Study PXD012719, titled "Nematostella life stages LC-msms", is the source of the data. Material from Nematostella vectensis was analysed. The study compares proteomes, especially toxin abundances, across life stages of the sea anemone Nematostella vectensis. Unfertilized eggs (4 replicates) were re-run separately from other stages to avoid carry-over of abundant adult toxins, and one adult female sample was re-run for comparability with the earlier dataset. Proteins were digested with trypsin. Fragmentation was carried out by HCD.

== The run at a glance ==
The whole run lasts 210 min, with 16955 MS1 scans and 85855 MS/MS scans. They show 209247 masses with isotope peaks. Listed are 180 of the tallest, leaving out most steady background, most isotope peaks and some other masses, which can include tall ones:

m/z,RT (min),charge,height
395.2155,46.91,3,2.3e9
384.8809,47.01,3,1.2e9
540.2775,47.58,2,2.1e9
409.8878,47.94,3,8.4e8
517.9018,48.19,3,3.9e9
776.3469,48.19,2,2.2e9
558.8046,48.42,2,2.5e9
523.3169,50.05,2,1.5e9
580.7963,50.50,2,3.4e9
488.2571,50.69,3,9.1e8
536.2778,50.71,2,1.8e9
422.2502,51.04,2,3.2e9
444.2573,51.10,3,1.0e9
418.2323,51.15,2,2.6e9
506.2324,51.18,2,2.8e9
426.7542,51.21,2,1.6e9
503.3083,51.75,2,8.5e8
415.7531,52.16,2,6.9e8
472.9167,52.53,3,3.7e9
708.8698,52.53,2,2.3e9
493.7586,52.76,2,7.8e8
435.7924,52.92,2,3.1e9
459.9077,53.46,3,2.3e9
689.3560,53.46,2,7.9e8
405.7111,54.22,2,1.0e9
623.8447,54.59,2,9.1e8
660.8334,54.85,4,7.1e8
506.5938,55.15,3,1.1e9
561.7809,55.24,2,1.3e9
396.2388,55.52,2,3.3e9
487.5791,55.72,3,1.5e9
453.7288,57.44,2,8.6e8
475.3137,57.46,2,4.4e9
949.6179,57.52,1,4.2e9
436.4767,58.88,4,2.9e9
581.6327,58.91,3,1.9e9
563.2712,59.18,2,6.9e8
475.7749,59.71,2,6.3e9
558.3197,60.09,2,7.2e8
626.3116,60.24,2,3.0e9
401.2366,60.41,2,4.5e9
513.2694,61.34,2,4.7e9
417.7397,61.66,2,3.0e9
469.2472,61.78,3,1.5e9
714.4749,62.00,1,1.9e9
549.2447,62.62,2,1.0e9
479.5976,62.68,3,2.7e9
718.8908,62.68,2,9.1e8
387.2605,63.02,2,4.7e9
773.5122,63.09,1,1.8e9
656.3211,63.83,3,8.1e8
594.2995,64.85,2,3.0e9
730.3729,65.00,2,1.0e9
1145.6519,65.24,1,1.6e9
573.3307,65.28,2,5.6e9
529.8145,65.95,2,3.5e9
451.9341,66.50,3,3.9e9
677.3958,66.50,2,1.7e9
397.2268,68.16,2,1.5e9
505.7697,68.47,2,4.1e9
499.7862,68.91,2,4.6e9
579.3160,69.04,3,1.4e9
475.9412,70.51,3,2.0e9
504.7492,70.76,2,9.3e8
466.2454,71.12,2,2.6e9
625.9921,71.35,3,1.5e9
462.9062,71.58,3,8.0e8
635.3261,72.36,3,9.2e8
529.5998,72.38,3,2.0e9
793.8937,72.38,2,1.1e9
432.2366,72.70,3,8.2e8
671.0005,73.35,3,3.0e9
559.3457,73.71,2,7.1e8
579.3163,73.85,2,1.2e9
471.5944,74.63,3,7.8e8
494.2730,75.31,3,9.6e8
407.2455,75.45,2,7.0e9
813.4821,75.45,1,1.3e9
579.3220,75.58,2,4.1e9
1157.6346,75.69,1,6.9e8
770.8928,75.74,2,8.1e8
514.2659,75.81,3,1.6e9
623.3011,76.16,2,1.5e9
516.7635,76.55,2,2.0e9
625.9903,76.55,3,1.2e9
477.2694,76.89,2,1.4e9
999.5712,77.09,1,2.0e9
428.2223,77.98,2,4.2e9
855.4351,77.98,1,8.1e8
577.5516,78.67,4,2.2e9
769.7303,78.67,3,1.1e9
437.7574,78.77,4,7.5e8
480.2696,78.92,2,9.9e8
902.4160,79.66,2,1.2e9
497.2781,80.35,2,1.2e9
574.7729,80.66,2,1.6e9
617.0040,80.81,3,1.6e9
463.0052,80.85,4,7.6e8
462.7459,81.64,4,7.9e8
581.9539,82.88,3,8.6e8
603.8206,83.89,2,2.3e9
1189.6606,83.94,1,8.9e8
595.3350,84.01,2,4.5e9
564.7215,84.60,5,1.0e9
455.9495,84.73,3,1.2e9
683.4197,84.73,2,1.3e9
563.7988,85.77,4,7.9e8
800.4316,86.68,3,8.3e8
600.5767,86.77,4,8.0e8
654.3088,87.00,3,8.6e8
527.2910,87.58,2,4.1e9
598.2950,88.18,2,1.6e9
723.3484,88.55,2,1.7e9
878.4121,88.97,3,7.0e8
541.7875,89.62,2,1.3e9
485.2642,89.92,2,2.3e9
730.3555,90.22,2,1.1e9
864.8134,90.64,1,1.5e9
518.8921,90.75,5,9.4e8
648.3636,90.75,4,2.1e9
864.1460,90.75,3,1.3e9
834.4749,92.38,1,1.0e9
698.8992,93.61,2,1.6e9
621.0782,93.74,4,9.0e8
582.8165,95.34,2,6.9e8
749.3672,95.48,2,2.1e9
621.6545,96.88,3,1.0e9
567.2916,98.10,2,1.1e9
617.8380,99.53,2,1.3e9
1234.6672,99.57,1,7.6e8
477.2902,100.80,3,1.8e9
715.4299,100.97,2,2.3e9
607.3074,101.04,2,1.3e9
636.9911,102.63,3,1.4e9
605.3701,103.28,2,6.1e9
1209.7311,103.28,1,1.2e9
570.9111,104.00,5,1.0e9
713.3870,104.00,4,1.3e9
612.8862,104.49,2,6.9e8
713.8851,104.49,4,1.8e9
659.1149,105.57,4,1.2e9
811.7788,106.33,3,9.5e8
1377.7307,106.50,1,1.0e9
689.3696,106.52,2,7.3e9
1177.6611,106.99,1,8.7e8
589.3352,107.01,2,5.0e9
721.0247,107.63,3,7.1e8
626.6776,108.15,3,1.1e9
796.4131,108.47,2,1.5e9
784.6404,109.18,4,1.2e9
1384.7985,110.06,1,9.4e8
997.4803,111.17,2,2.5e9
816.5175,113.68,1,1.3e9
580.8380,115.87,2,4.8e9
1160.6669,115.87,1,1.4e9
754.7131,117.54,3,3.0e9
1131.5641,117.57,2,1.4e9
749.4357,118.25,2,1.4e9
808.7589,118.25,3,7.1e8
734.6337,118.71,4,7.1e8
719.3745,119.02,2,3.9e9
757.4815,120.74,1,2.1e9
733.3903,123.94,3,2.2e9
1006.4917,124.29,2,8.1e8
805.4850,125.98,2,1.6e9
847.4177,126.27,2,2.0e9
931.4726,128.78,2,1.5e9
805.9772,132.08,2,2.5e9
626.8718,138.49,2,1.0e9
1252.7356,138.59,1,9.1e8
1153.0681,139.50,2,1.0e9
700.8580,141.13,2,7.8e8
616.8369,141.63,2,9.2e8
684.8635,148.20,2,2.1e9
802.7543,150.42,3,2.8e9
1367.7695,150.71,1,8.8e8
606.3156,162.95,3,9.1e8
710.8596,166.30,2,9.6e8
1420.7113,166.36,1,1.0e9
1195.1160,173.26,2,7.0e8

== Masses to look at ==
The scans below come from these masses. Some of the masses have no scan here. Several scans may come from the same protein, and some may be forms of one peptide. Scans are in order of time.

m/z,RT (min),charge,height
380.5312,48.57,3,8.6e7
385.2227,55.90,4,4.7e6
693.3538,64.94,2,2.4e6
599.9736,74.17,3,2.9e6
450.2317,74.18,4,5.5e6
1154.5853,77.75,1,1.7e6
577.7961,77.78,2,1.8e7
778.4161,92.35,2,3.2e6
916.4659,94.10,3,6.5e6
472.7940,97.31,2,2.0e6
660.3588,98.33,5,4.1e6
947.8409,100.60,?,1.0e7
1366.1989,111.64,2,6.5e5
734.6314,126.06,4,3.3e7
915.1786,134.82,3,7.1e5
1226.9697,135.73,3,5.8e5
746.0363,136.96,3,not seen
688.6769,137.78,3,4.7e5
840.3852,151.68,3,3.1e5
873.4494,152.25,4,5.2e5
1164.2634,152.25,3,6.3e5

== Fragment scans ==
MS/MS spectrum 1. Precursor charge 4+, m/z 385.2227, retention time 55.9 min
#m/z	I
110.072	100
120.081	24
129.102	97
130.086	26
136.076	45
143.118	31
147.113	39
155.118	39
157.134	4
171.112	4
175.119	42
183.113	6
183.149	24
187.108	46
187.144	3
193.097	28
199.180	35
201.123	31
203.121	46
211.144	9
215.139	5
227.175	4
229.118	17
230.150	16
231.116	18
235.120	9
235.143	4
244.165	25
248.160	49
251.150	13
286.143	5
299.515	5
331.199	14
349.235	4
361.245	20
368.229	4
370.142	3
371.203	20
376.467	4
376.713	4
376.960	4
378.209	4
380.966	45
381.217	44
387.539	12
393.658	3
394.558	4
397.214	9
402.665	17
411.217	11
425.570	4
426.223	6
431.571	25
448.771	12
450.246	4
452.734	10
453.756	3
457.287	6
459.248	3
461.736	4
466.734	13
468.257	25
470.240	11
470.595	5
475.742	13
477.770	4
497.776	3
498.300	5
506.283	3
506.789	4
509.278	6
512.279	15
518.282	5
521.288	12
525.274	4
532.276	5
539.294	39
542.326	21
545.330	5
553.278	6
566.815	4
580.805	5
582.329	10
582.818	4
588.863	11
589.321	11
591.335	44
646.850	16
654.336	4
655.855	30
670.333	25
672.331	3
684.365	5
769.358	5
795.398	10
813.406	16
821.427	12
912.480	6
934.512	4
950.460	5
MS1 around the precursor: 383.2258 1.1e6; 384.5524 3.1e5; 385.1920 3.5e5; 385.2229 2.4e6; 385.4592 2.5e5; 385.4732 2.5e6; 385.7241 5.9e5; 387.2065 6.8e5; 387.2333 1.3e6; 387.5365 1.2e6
Annotation:
147.113 → y1
248.160 → y2
361.245 → y3
498.300 → y4
448.771 → y7++
299.515 → y7+++
506.283 → y8++
591.335 → y10++
394.558 → y10+++
655.855 → y11++
470.595 → y12+++
589.321 → b10++
129.102 → y1-H2O
130.086 → y1-NH3
230.150 → y2-H2O
582.329 → y10-H2O++
582.818 → y10-NH3++
646.850 → y11-H2O++
211.144 → b2-NH3
512.279 → b9-NH3++
580.805 → b10-NH3++
380.966 → prec-NH3++++
110.072 → immonium H
381.217 → prec-NH3++++ isotope
506.789 → y8++ isotope
Candidate: KVEGLDRLEHLTK
Probability: 99%

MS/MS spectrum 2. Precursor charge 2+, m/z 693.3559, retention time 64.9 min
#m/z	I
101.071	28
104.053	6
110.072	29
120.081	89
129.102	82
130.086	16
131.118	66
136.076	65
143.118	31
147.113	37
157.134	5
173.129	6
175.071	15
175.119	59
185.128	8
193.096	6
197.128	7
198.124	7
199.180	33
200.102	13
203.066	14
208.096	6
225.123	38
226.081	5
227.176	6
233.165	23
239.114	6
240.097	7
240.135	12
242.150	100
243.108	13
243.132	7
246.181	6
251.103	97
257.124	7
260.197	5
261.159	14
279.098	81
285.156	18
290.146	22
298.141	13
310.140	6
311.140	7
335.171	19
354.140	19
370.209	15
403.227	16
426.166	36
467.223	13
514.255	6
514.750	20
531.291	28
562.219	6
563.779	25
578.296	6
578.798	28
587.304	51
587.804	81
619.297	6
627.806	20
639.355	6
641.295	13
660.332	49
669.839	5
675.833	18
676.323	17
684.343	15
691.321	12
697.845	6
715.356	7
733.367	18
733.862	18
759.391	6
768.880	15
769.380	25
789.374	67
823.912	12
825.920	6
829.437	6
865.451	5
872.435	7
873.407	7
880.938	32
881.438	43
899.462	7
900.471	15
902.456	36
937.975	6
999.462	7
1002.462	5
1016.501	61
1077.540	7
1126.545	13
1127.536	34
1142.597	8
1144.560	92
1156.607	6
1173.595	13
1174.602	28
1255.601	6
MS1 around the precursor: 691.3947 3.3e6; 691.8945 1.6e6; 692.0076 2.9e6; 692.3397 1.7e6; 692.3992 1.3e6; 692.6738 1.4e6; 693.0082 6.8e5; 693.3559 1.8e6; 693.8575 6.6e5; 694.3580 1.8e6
Annotation:
175.119 → y1
290.146 → y2
403.227 → y3
531.291 → y4
660.332 → y5
789.374 → y6
902.456 → y7
1016.501 → y8
1144.560 → y9
242.150 → b2
370.209 → b3
1126.545 → y9-H2O
1127.536 → y9-NH3
563.779 → y9-H2O++
1255.601 → y10-NH3
627.806 → y10-H2O++
225.123 → b2-NH3
467.223 → b4-NH3
684.343 → prec-H2O++
101.071 → immonium Q
Candidate: LQQNLEEQLDR
Probability: 99%

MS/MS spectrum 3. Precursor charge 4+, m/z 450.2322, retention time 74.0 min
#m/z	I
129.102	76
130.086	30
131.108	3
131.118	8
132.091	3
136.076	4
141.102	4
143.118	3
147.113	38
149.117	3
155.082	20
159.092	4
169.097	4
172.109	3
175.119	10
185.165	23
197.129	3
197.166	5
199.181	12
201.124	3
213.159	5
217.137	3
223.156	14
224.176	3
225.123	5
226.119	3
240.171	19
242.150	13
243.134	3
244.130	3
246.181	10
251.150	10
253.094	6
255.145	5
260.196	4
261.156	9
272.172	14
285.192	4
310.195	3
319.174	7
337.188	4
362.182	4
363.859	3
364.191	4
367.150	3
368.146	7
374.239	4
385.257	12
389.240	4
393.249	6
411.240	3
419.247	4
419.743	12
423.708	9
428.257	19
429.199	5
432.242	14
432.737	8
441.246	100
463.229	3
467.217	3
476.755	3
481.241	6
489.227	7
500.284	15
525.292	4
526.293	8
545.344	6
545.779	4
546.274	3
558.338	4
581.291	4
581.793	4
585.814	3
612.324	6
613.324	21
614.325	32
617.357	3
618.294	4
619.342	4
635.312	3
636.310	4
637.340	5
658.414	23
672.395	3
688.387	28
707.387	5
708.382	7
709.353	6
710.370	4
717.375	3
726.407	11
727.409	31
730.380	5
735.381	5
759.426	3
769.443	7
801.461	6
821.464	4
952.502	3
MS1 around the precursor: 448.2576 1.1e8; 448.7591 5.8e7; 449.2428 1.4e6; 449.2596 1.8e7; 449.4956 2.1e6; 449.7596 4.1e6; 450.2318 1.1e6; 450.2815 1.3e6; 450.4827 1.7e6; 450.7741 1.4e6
Annotation:
175.119 → y1
272.172 → y2
385.257 → y3
500.284 → y4
637.340 → y5
319.174 → y5++
708.382 → y6
821.464 → y7
411.240 → y7++
952.502 → y8
476.755 → y8++
363.859 → y9+++
251.150 → b2
481.241 → b4
709.353 → b6
423.708 → b7++
489.227 → b8++
581.291 → b10++
255.145 → y2-NH3
362.182 → b3-H2O
463.229 → b4-H2O
223.156 → a2
364.191 → y9+++ isotope
581.793 → b10++ isotope
Candidate: HIETLDHMLAHDIPR
Probability: 99%

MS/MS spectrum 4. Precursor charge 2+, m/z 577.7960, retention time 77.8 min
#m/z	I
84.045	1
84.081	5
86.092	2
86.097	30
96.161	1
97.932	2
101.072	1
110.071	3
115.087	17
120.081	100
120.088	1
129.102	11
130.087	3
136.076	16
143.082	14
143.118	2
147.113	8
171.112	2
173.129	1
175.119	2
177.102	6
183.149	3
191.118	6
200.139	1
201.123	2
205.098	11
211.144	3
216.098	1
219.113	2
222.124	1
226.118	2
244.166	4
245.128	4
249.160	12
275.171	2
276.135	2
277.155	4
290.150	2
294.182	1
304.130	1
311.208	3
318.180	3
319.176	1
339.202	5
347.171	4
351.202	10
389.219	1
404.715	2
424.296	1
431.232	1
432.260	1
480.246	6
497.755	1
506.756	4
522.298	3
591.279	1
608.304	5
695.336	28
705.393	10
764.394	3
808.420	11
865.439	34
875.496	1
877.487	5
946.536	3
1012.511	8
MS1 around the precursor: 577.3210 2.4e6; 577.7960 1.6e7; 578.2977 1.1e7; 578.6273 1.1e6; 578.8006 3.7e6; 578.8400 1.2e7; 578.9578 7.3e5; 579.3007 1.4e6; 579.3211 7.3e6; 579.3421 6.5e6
Annotation:
147.113 → y1
294.182 → y2
351.202 → y3
480.246 → y4
608.304 → y5
695.336 → y6
808.420 → y7
404.715 → y7++
865.439 → y8
1012.511 → y9
506.756 → y9++
143.082 → b2
290.150 → b3
347.171 → b4
129.102 → y1-H2O
130.087 → y1-NH3
277.155 → y2-NH3
591.279 → y5-NH3
497.755 → y9-H2O++
115.087 → a2
319.176 → a4
143.118 → int GL-CO
171.112 → int GL
173.129 → int LS-CO
177.102 → int FG-CO
191.118 → int AF-CO
201.123 → int LS
205.098 → int FG
216.098 → int SQ
219.113 → int AF
276.135 → int AFG
318.180 → int FGL
389.219 → int AFGL
84.045 → immonium E-H2O
84.081 → immonium K-NH3
86.097 → immonium L/I
101.072 → immonium Q
120.081 → immonium F
Candidate: AAFGLSQEGFK
Probability: 99%

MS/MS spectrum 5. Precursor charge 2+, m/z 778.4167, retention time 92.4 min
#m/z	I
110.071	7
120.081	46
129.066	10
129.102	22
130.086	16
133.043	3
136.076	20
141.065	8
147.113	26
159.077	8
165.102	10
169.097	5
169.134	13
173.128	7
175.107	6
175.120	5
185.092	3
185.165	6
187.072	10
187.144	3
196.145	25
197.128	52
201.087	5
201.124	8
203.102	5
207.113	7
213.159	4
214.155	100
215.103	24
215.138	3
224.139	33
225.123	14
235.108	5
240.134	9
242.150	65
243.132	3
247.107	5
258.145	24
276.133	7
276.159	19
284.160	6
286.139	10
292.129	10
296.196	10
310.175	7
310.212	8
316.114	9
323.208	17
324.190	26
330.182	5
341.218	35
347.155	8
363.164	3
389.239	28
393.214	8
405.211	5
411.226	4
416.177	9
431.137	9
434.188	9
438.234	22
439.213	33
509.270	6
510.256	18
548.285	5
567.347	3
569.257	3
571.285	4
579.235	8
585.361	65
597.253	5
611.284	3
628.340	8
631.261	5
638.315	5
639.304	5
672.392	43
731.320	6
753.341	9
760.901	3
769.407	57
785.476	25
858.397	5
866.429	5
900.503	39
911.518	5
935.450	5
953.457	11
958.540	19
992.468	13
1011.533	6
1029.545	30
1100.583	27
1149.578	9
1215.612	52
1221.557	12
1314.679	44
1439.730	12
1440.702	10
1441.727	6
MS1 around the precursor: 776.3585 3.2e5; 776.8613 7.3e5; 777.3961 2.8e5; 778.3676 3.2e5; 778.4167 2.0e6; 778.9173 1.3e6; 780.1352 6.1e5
Annotation:
147.113 → y1
276.159 → y2
389.239 → y3
585.361 → y5
672.392 → y6
785.476 → y7
900.503 → y8
1029.545 → y9
1100.583 → y10
1215.612 → y11
1314.679 → y12
242.150 → b2
341.218 → b3
129.102 → y1-H2O
130.086 → y1-NH3
258.145 → y2-H2O
567.347 → y5-H2O
1011.533 → y9-H2O
224.139 → b2-H2O
225.123 → b2-NH3
323.208 → b3-H2O
324.190 → b3-NH3
438.234 → b4-H2O
509.270 → b5-H2O
510.256 → b5-NH3
638.315 → b6-H2O
639.304 → b6-NH3
753.341 → b7-H2O
866.429 → b8-H2O
953.457 → b9-H2O
1149.578 → b11-H2O
214.155 → a2
769.407 → prec-H2O++
159.077 → int DA-CO
169.134 → int PV-CO
173.128 → int LS-CO
185.092 → int SP
185.165 → int LV-CO
187.072 → int DA
197.128 → int PV
201.087 → int AE
201.124 → int LS
213.159 → int LV
215.103 → int VD
215.138 → int IE-CO
243.132 → int IE
284.160 → int SPV
286.139 → int VDA
310.212 → int PVI
316.114 → int DAE
431.137 → int DAED
Candidate: QLVDAEDLSPVIEK
Probability: 99%

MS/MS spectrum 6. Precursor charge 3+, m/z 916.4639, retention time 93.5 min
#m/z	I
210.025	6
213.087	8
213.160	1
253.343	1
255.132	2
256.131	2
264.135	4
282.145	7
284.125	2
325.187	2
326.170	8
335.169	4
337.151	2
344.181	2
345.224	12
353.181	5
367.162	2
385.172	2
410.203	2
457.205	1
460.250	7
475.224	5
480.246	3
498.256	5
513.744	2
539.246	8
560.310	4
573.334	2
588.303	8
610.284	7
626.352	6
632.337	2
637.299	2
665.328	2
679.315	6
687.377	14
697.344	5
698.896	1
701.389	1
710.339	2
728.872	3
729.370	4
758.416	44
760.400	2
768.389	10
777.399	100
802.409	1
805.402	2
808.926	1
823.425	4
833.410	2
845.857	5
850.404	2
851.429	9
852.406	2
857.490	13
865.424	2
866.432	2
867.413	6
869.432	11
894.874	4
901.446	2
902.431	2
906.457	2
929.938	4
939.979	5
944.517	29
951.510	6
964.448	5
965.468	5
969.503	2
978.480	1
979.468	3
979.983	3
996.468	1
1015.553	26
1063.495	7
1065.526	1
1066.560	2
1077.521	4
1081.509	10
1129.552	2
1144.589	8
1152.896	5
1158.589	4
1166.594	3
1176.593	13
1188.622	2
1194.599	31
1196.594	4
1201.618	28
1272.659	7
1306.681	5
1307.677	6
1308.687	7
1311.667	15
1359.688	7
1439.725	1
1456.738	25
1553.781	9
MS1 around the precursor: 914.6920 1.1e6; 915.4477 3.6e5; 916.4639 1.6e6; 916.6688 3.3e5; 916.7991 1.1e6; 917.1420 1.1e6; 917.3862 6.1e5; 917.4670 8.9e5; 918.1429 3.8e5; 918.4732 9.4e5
Annotation:
345.224 → y3
460.250 → y4
573.334 → y5
687.377 → y6
758.416 → y7
857.490 → y8
944.517 → y9
1015.553 → y10
1144.589 → y11
1201.618 → y12
1272.659 → y13
1359.688 → y14
1456.738 → y15
728.872 → y15++
1553.781 → y16
777.399 → y16++
939.979 → y19++
869.432 → b8
1081.509 → b10
1194.599 → b11
802.409 → b16++
902.431 → b18++
1439.725 → y15-NH3
768.389 → y16-H2O++
637.299 → b6-H2O
851.429 → b8-H2O
852.406 → b8-NH3
1063.495 → b10-H2O
1176.593 → b11-H2O
729.370 → b14-H2O++
213.087 → int PD
256.131 → int PSA
264.135 → int PPS-H2O
282.145 → int PPS
284.125 → int PGE
326.170 → int LPD
344.181 → int ETL
353.181 → int PPSA
385.172 → int PGET
410.203 → int PPSAG
498.256 → int PGETL
539.246 → int PPSAGE
Candidate: ENKPGETLPDLPPSAGEASVANLDAVR
Probability: 98%

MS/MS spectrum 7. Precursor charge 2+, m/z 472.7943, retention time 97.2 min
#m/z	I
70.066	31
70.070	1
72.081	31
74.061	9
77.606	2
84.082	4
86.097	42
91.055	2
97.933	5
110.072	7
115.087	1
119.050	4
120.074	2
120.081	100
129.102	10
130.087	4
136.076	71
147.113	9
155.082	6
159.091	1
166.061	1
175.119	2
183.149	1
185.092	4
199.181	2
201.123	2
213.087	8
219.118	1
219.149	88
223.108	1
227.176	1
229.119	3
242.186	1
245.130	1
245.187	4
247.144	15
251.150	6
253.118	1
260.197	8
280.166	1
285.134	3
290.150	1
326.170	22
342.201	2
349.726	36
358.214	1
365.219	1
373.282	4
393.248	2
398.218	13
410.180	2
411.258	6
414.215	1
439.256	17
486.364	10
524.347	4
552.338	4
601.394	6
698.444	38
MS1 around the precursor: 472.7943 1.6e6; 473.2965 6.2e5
Annotation:
147.113 → y1
260.197 → y2
373.282 → y3
486.364 → y4
601.394 → y5
698.444 → y6
349.726 → y6++
247.144 → b2
129.102 → y1-H2O
130.087 → y1-NH3
242.186 → y2-H2O
219.149 → a2
185.092 → int PD-CO
199.181 → int LL-CO
201.123 → int DL-CO
213.087 → int PD
227.176 → int LL
229.119 → int DL
326.170 → int PDL
342.201 → int DLL
439.256 → int PDLL
552.338 → int PDLLL
70.066 → immonium P
72.081 → immonium V
84.082 → immonium K-NH3
86.097 → immonium L/I
120.081 → immonium F
Candidate: FVPDLLLK
Probability: 99%

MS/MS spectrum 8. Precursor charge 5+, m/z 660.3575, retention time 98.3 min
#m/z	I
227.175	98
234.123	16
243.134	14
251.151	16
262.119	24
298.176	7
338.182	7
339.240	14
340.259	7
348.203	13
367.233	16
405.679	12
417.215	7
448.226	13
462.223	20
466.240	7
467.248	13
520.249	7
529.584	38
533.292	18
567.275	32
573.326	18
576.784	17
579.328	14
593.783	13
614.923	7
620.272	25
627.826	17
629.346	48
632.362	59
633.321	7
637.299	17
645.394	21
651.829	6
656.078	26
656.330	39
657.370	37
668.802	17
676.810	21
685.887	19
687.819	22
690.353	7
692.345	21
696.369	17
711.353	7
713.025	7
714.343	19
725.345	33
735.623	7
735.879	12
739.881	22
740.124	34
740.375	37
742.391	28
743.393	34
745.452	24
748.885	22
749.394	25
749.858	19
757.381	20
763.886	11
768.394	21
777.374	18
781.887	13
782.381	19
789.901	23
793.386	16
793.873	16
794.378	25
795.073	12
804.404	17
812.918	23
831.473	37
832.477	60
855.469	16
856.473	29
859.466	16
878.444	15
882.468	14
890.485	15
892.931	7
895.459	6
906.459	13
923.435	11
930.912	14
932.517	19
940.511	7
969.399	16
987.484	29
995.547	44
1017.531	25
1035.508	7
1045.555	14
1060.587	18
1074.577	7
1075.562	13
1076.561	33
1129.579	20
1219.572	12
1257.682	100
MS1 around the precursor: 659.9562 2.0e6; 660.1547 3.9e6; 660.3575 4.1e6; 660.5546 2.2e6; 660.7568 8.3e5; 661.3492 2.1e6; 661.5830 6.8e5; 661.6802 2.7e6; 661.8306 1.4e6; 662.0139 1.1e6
Annotation:
645.394 → y5
831.473 → y6
932.517 → y7
1257.682 → y10
629.346 → y10++
685.887 → y11++
573.326 → y14+++
1017.531 → y18++
227.175 → b2
340.259 → b3
789.901 → b15++
298.176 → int LPS
338.182 → int SHI
348.203 → int PLH
832.477 → y6 isotope
Candidate: LLLPSHTYSHISGGDPLHIPDLTWEQLKK as its M+2 isotope
Probability: 90%

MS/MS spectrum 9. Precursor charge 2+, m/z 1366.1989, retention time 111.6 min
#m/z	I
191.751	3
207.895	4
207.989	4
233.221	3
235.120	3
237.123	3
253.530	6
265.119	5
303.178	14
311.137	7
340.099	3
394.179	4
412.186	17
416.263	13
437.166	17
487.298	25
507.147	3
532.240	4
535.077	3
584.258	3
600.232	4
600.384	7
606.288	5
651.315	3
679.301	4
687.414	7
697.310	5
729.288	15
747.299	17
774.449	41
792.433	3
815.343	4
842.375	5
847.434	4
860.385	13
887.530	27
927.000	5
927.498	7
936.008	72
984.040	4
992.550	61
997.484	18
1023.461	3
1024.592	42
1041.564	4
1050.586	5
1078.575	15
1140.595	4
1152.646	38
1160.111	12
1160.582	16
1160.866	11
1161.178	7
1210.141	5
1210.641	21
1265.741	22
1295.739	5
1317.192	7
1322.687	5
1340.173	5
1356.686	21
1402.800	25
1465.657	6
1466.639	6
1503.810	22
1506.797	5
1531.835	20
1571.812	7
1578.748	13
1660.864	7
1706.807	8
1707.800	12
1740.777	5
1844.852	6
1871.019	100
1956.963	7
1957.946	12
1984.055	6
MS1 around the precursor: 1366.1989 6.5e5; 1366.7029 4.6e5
Annotation:
303.178 → y2
416.263 → y3
487.298 → y4
600.384 → y5
687.414 → y6
774.449 → y7
887.530 → y8
1024.592 → y9
1152.646 → y10
1265.741 → y11
1402.800 → y12
1531.835 → y13
1660.864 → y14
1871.019 → y16
936.008 → y16++
992.550 → y17++
1078.575 → y19++
1160.111 → y20++
1210.641 → y21++
311.137 → b2
412.186 → b3
747.299 → b6
860.385 → b7
1465.657 → b12
1578.748 → b13
1706.807 → b14
1956.963 → b16
927.000 → y16-H2O++
927.498 → y16-NH3++
984.040 → y17-NH3++
1041.564 → y18-NH3++
394.179 → b3-H2O
729.288 → b6-H2O
842.375 → b7-H2O
1356.686 → prec-H2O++
237.123 → int YT-CO
265.119 → int YT
437.166 → int TYGD
606.288 → int PLEEH
1707.800 → b14 isotope
Candidate: FYTYGDIPLEEHLQHISSLALQR as its M+1 isotope
Probability: 99%

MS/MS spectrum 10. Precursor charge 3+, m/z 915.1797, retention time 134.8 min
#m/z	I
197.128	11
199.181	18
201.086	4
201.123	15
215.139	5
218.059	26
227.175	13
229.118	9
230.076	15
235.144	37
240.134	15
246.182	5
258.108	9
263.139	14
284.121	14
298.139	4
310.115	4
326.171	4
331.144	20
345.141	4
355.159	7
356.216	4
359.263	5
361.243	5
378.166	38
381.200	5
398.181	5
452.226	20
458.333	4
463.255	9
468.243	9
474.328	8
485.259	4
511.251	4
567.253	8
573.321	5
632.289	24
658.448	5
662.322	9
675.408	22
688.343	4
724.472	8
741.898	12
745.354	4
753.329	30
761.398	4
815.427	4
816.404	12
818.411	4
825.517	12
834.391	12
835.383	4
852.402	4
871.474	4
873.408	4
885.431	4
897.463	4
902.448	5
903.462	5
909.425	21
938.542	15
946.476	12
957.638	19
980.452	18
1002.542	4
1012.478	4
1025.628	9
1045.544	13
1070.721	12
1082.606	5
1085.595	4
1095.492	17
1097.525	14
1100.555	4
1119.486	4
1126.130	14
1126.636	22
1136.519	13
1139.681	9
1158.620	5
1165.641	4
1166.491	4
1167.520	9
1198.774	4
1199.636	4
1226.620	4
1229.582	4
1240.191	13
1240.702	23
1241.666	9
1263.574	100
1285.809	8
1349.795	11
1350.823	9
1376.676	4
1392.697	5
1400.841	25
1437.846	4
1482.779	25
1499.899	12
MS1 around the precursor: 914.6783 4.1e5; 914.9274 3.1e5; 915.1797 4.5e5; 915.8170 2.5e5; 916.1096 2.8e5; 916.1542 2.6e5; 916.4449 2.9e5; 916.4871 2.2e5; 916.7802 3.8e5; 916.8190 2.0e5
Annotation:
361.243 → y3
474.328 → y4
724.472 → y6
825.517 → y7
1025.628 → y9
1139.681 → y10
1349.795 → y12
675.408 → y12++
1082.606 → y20++
1126.130 → y21++
1240.191 → y23++
263.139 → b2
378.166 → b3
1392.697 → b13
902.448 → b17++
1241.666 → b23++
688.343 → b13-NH3++
235.144 → a2
1126.636 → y21++ isotope
1240.702 → y23++ isotope
Candidate: YVDISGNSLKDLSPLNSLTHLLTLK as its M+2 isotope
Probability: 99%

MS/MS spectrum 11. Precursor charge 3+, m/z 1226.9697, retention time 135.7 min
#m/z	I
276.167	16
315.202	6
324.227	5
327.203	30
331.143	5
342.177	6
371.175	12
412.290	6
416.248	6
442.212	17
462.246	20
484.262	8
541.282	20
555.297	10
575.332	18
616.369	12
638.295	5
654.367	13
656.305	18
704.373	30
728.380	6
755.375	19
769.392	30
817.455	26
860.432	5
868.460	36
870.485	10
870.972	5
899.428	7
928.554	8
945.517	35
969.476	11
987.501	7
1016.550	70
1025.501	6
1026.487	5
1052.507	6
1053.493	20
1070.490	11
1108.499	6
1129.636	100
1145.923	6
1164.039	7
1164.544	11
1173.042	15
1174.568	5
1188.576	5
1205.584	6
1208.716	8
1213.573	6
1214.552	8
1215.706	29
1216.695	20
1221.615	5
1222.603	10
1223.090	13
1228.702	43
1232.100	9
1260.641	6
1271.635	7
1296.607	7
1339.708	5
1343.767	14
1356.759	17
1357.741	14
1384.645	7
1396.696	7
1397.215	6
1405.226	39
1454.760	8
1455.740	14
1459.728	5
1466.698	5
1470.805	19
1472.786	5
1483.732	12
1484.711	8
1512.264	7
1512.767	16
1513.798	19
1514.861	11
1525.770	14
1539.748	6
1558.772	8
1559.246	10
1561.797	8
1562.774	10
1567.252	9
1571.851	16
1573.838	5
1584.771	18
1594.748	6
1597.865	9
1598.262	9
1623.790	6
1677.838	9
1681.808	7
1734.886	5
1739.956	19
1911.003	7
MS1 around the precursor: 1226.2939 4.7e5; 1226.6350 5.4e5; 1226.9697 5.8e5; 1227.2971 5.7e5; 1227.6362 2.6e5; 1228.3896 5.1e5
Annotation:
315.202 → y3
416.248 → y4
616.369 → y6
1215.706 → y11
1343.767 → y12
1739.956 → y16
870.485 → y16++
1911.003 → y18
1405.226 → y26++
1454.760 → y27++
1512.264 → y28++
1561.797 → y29++
324.227 → b3
484.262 → b4
555.297 → b5
654.367 → b6
769.392 → b7
868.460 → b8
969.476 → b18++
1396.696 → y26-NH3++
1222.603 → b23-H2O++
1223.090 → b23-NH3++
1271.635 → b24-NH3++
331.143 → int C(+57.02)AV
371.175 → int PLC(+57.02)
442.212 → int PLC(+57.02)A
541.282 → int PLC(+57.02)AV
656.305 → int PLC(+57.02)AVD
1512.767 → y28++ isotope
Candidate: IPLC(+57.02)AVDVPSGWDVEKGNPEGIQPEFLISLTAPK as its M+2 isotope
Probability: 90%

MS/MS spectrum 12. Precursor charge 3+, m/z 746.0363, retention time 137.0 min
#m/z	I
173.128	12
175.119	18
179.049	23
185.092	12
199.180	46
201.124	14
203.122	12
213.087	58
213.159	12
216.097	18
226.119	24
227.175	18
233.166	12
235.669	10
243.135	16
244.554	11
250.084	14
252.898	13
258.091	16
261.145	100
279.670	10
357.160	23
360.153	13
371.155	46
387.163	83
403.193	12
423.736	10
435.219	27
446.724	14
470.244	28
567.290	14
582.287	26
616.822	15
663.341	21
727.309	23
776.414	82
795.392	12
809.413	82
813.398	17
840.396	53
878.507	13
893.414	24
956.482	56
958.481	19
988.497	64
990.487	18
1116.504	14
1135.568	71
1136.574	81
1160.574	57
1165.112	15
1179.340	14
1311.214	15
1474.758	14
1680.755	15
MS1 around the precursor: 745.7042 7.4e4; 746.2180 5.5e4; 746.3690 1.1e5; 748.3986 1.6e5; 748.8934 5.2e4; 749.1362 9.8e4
Annotation:
261.145 → y2
663.341 → b5
776.414 → b6
988.497 → b8
1135.568 → b9
616.822 → b10++
243.135 → y2-H2O
403.193 → b3-H2O
357.160 → int PC(+57.02)V
360.153 → int PDF
371.155 → int PGTD
470.244 → int PC(+57.02)VL
1136.574 → b9 isotope
Candidate: KYELELPDFPGTDPC(+57.02)VLLE as its M+1 isotope
Probability: 90%

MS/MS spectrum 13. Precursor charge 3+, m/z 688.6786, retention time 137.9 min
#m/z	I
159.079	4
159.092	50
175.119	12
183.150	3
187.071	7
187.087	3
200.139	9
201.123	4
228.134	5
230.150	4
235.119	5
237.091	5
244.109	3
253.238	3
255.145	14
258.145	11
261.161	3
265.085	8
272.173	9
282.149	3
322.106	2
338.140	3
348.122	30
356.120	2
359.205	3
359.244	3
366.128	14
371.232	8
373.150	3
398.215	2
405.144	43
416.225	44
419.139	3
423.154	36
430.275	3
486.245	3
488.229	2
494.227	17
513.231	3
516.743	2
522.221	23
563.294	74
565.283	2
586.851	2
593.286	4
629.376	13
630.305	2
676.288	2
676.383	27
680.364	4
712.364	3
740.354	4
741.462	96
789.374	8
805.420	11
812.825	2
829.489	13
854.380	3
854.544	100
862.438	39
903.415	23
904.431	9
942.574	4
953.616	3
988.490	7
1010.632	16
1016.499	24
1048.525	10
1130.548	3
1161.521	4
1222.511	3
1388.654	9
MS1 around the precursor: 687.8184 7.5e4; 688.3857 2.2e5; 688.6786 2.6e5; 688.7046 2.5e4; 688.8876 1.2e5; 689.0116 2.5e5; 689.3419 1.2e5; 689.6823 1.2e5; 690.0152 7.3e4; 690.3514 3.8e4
Annotation:
175.119 → y1
272.173 → y2
359.205 → y3
416.225 → y4
563.294 → y5
282.149 → y5++
676.383 → y6
805.420 → y7
862.438 → y8
1048.525 → y9
228.134 → b2
593.286 → b5
740.354 → b6
903.415 → b7
1016.499 → b8
630.305 → b10++
1388.654 → b11
255.145 → y2-NH3
398.215 → y4-H2O
200.139 → a2
712.364 → a6
187.071 → int GE
235.119 → int PH
244.109 → int WG
261.161 → int IF
373.150 → int WGE
513.231 → int PHMF
676.288 → int PHMFY
789.374 → int PHMFYL
159.092 → immonium W
Candidate: NLPHMFYLWGEIFGSPR
Probability: 99%

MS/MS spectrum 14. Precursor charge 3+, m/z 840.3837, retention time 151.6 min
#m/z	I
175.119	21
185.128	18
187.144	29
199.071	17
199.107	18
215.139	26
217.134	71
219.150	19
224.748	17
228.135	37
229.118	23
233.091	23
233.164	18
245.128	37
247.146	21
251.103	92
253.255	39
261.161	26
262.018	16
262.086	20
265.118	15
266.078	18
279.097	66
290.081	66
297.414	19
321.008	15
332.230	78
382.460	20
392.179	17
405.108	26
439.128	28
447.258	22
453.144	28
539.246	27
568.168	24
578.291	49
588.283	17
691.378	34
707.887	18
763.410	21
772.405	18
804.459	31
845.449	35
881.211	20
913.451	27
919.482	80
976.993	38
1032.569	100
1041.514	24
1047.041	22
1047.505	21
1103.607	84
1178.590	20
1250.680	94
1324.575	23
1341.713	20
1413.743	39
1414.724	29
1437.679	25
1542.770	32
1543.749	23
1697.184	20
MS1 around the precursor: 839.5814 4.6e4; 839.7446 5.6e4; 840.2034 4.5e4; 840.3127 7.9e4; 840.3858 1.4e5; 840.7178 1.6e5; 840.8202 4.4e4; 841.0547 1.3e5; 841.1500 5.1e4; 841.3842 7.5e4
Annotation:
332.230 → y3
447.258 → y4
578.291 → y5
691.378 → y6
804.459 → y7
919.482 → y8
1032.569 → y9
1103.607 → y10
1250.680 → y11
1413.743 → y12
1542.770 → y13
279.097 → b2
439.128 → b3
568.168 → b4
251.103 → a2
185.128 → int AL
229.118 → int VE
262.086 → int C(+57.02)E-CO
290.081 → int C(+57.02)E
392.179 → int VEY
405.108 → int DC(+57.02)E
453.144 → int C(+57.02)EY
539.246 → int EYFV
Candidate: YDC(+57.02)EYFVEYFALDLLMDKGK
Probability: 90%

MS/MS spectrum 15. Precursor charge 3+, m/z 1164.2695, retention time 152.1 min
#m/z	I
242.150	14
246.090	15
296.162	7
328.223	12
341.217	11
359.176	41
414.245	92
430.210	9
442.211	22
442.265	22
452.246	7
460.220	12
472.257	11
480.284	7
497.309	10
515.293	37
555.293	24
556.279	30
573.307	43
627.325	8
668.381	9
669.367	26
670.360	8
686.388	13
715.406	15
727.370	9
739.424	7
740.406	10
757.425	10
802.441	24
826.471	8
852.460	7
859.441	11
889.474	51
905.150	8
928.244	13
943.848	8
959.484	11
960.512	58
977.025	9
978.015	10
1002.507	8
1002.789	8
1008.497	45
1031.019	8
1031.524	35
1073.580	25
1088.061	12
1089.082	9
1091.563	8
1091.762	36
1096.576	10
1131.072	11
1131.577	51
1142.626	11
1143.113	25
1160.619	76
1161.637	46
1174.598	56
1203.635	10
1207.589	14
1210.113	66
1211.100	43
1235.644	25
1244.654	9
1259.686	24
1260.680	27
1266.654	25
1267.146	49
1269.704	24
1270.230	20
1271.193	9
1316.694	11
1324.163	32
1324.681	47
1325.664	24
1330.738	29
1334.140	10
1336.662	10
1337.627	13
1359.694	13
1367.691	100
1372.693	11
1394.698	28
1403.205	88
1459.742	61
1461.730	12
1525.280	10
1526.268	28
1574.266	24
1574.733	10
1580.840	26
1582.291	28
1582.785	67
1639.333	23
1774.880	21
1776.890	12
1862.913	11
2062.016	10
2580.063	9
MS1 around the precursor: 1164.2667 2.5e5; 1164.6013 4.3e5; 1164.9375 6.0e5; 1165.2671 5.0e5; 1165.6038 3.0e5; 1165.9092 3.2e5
Annotation:
414.245 → y4
515.293 → y5
715.406 → y7
802.441 → y8
889.474 → y9
960.512 → y10
1073.580 → y11
1160.619 → y12
1259.686 → y13
1330.738 → y14
1580.840 → y16
859.441 → y17++
1774.880 → y18
1031.019 → y21++
1131.072 → y23++
1174.598 → y24++
1210.113 → y25++
1266.654 → y26++
1324.163 → y27++
1367.691 → y28++
1403.205 → y29++
1459.742 → y30++
1525.280 → y31++
1582.291 → y32++
328.223 → b3
442.265 → b4
573.307 → b5
686.388 → b6
757.425 → b7
959.484 → b9
1142.626 → y12-H2O
1394.698 → y29-NH3++
555.293 → b5-H2O
556.279 → b5-NH3
668.381 → b6-H2O
669.367 → b6-NH3
739.424 → b7-H2O
740.406 → b7-NH3
1336.662 → b27-NH3++
246.090 → int NM
341.217 → int LIN
359.176 → int INM
430.210 → int NMLA
472.257 → int LINM
1260.680 → y13 isotope
1267.146 → y26++ isotope
1582.785 → y32++ isotope
Candidate: TLINMLASDLASSIAQSGHSYAVSLASSSLTPAAR
Probability: 99%

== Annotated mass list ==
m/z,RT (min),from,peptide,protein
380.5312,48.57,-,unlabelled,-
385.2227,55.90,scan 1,KVEGLDRLEHLTK,Leucine-rich repeat-containing protein 23 (A7REV6)
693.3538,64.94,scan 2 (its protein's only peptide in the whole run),LQQNLEEQLDR,Beta-catenin-interacting ICAT domain-containing protein (A7T0N0) (rests on one peptide)
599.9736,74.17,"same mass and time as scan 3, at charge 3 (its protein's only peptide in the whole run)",HIETLDHMLAHDIPR,Uncharacterized protein (A7RGP8) (rests on one peptide)
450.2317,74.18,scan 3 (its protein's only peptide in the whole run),HIETLDHMLAHDIPR,Uncharacterized protein (A7RGP8) (rests on one peptide)
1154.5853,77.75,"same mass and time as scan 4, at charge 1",AAFGLSQEGFK,succinate dehydrogenase (A7SCJ3)
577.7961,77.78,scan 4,AAFGLSQEGFK,succinate dehydrogenase (A7SCJ3)
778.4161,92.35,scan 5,QLVDAEDLSPVIEK,"Presequence protease, mitochondrial (A7RPA0)"
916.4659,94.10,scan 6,ENKPGETLPDLPPSAGEASVANLDAVR,succinate dehydrogenase (A7SCJ3)
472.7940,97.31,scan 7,FVPDLLLK,v1g228490
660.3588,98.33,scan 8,LLLPSHTYSHISGGDPLHIPDLTWEQLKK as its M+2 isotope,"Presequence protease, mitochondrial (A7RPA0)"
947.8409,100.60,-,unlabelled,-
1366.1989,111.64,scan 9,FYTYGDIPLEEHLQHISSLALQR as its M+1 isotope,"Presequence protease, mitochondrial (A7RPA0)"
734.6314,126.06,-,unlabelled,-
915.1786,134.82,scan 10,YVDISGNSLKDLSPLNSLTHLLTLK as its M+2 isotope,Leucine-rich repeat-containing protein 23 (A7REV6)
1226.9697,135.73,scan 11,IPLC(+57.02)AVDVPSGWDVEKGNPEGIQPEFLISLTAPK as its M+2 isotope,v1g228490
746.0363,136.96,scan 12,KYELELPDFPGTDPC(+57.02)VLLE as its M+1 isotope,v1g228490
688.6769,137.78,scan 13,NLPHMFYLWGEIFGSPR,"Presequence protease, mitochondrial (A7RPA0)"
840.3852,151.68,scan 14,YDC(+57.02)EYFVEYFALDLLMDKGK,succinate dehydrogenase (A7SCJ3)
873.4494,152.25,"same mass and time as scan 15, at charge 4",TLINMLASDLASSIAQSGHSYAVSLASSSLTPAAR,"Presequence protease, mitochondrial (A7RPA0)"
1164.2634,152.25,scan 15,TLINMLASDLASSIAQSGHSYAVSLASSSLTPAAR,"Presequence protease, mitochondrial (A7RPA0)"

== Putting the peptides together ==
- Scans 1 and 10: 2 peptides of Leucine-rich repeat-containing protein 23 (NEMVEDRAFT_v1g237728, A7REV6). These scans cover residues 81-105 and 200-212 of its 329 residues.
- Scans 4, 6 and 14: 3 peptides of succinate dehydrogenase (NEMVEDRAFT_v1g113343, A7SCJ3). These scans cover residues 50-60, 185-204 and 455-481 of its 645 residues.
- Scans 5, 8, 9, 13 and 15: 5 peptides of Presequence protease, mitochondrial (NEMVEDRAFT_v1g88690, A7RPA0). These scans cover residues 186-214, 227-249, 637-653, 662-696 and 712-725 of its 1001 residues.
- Scans 7, 11 and 12: 3 peptides of NAD(P)H-hydrate epimerase (v1g228490, A7RPT4). These scans cover residues 152-185 and 202-228 of its 228 residues.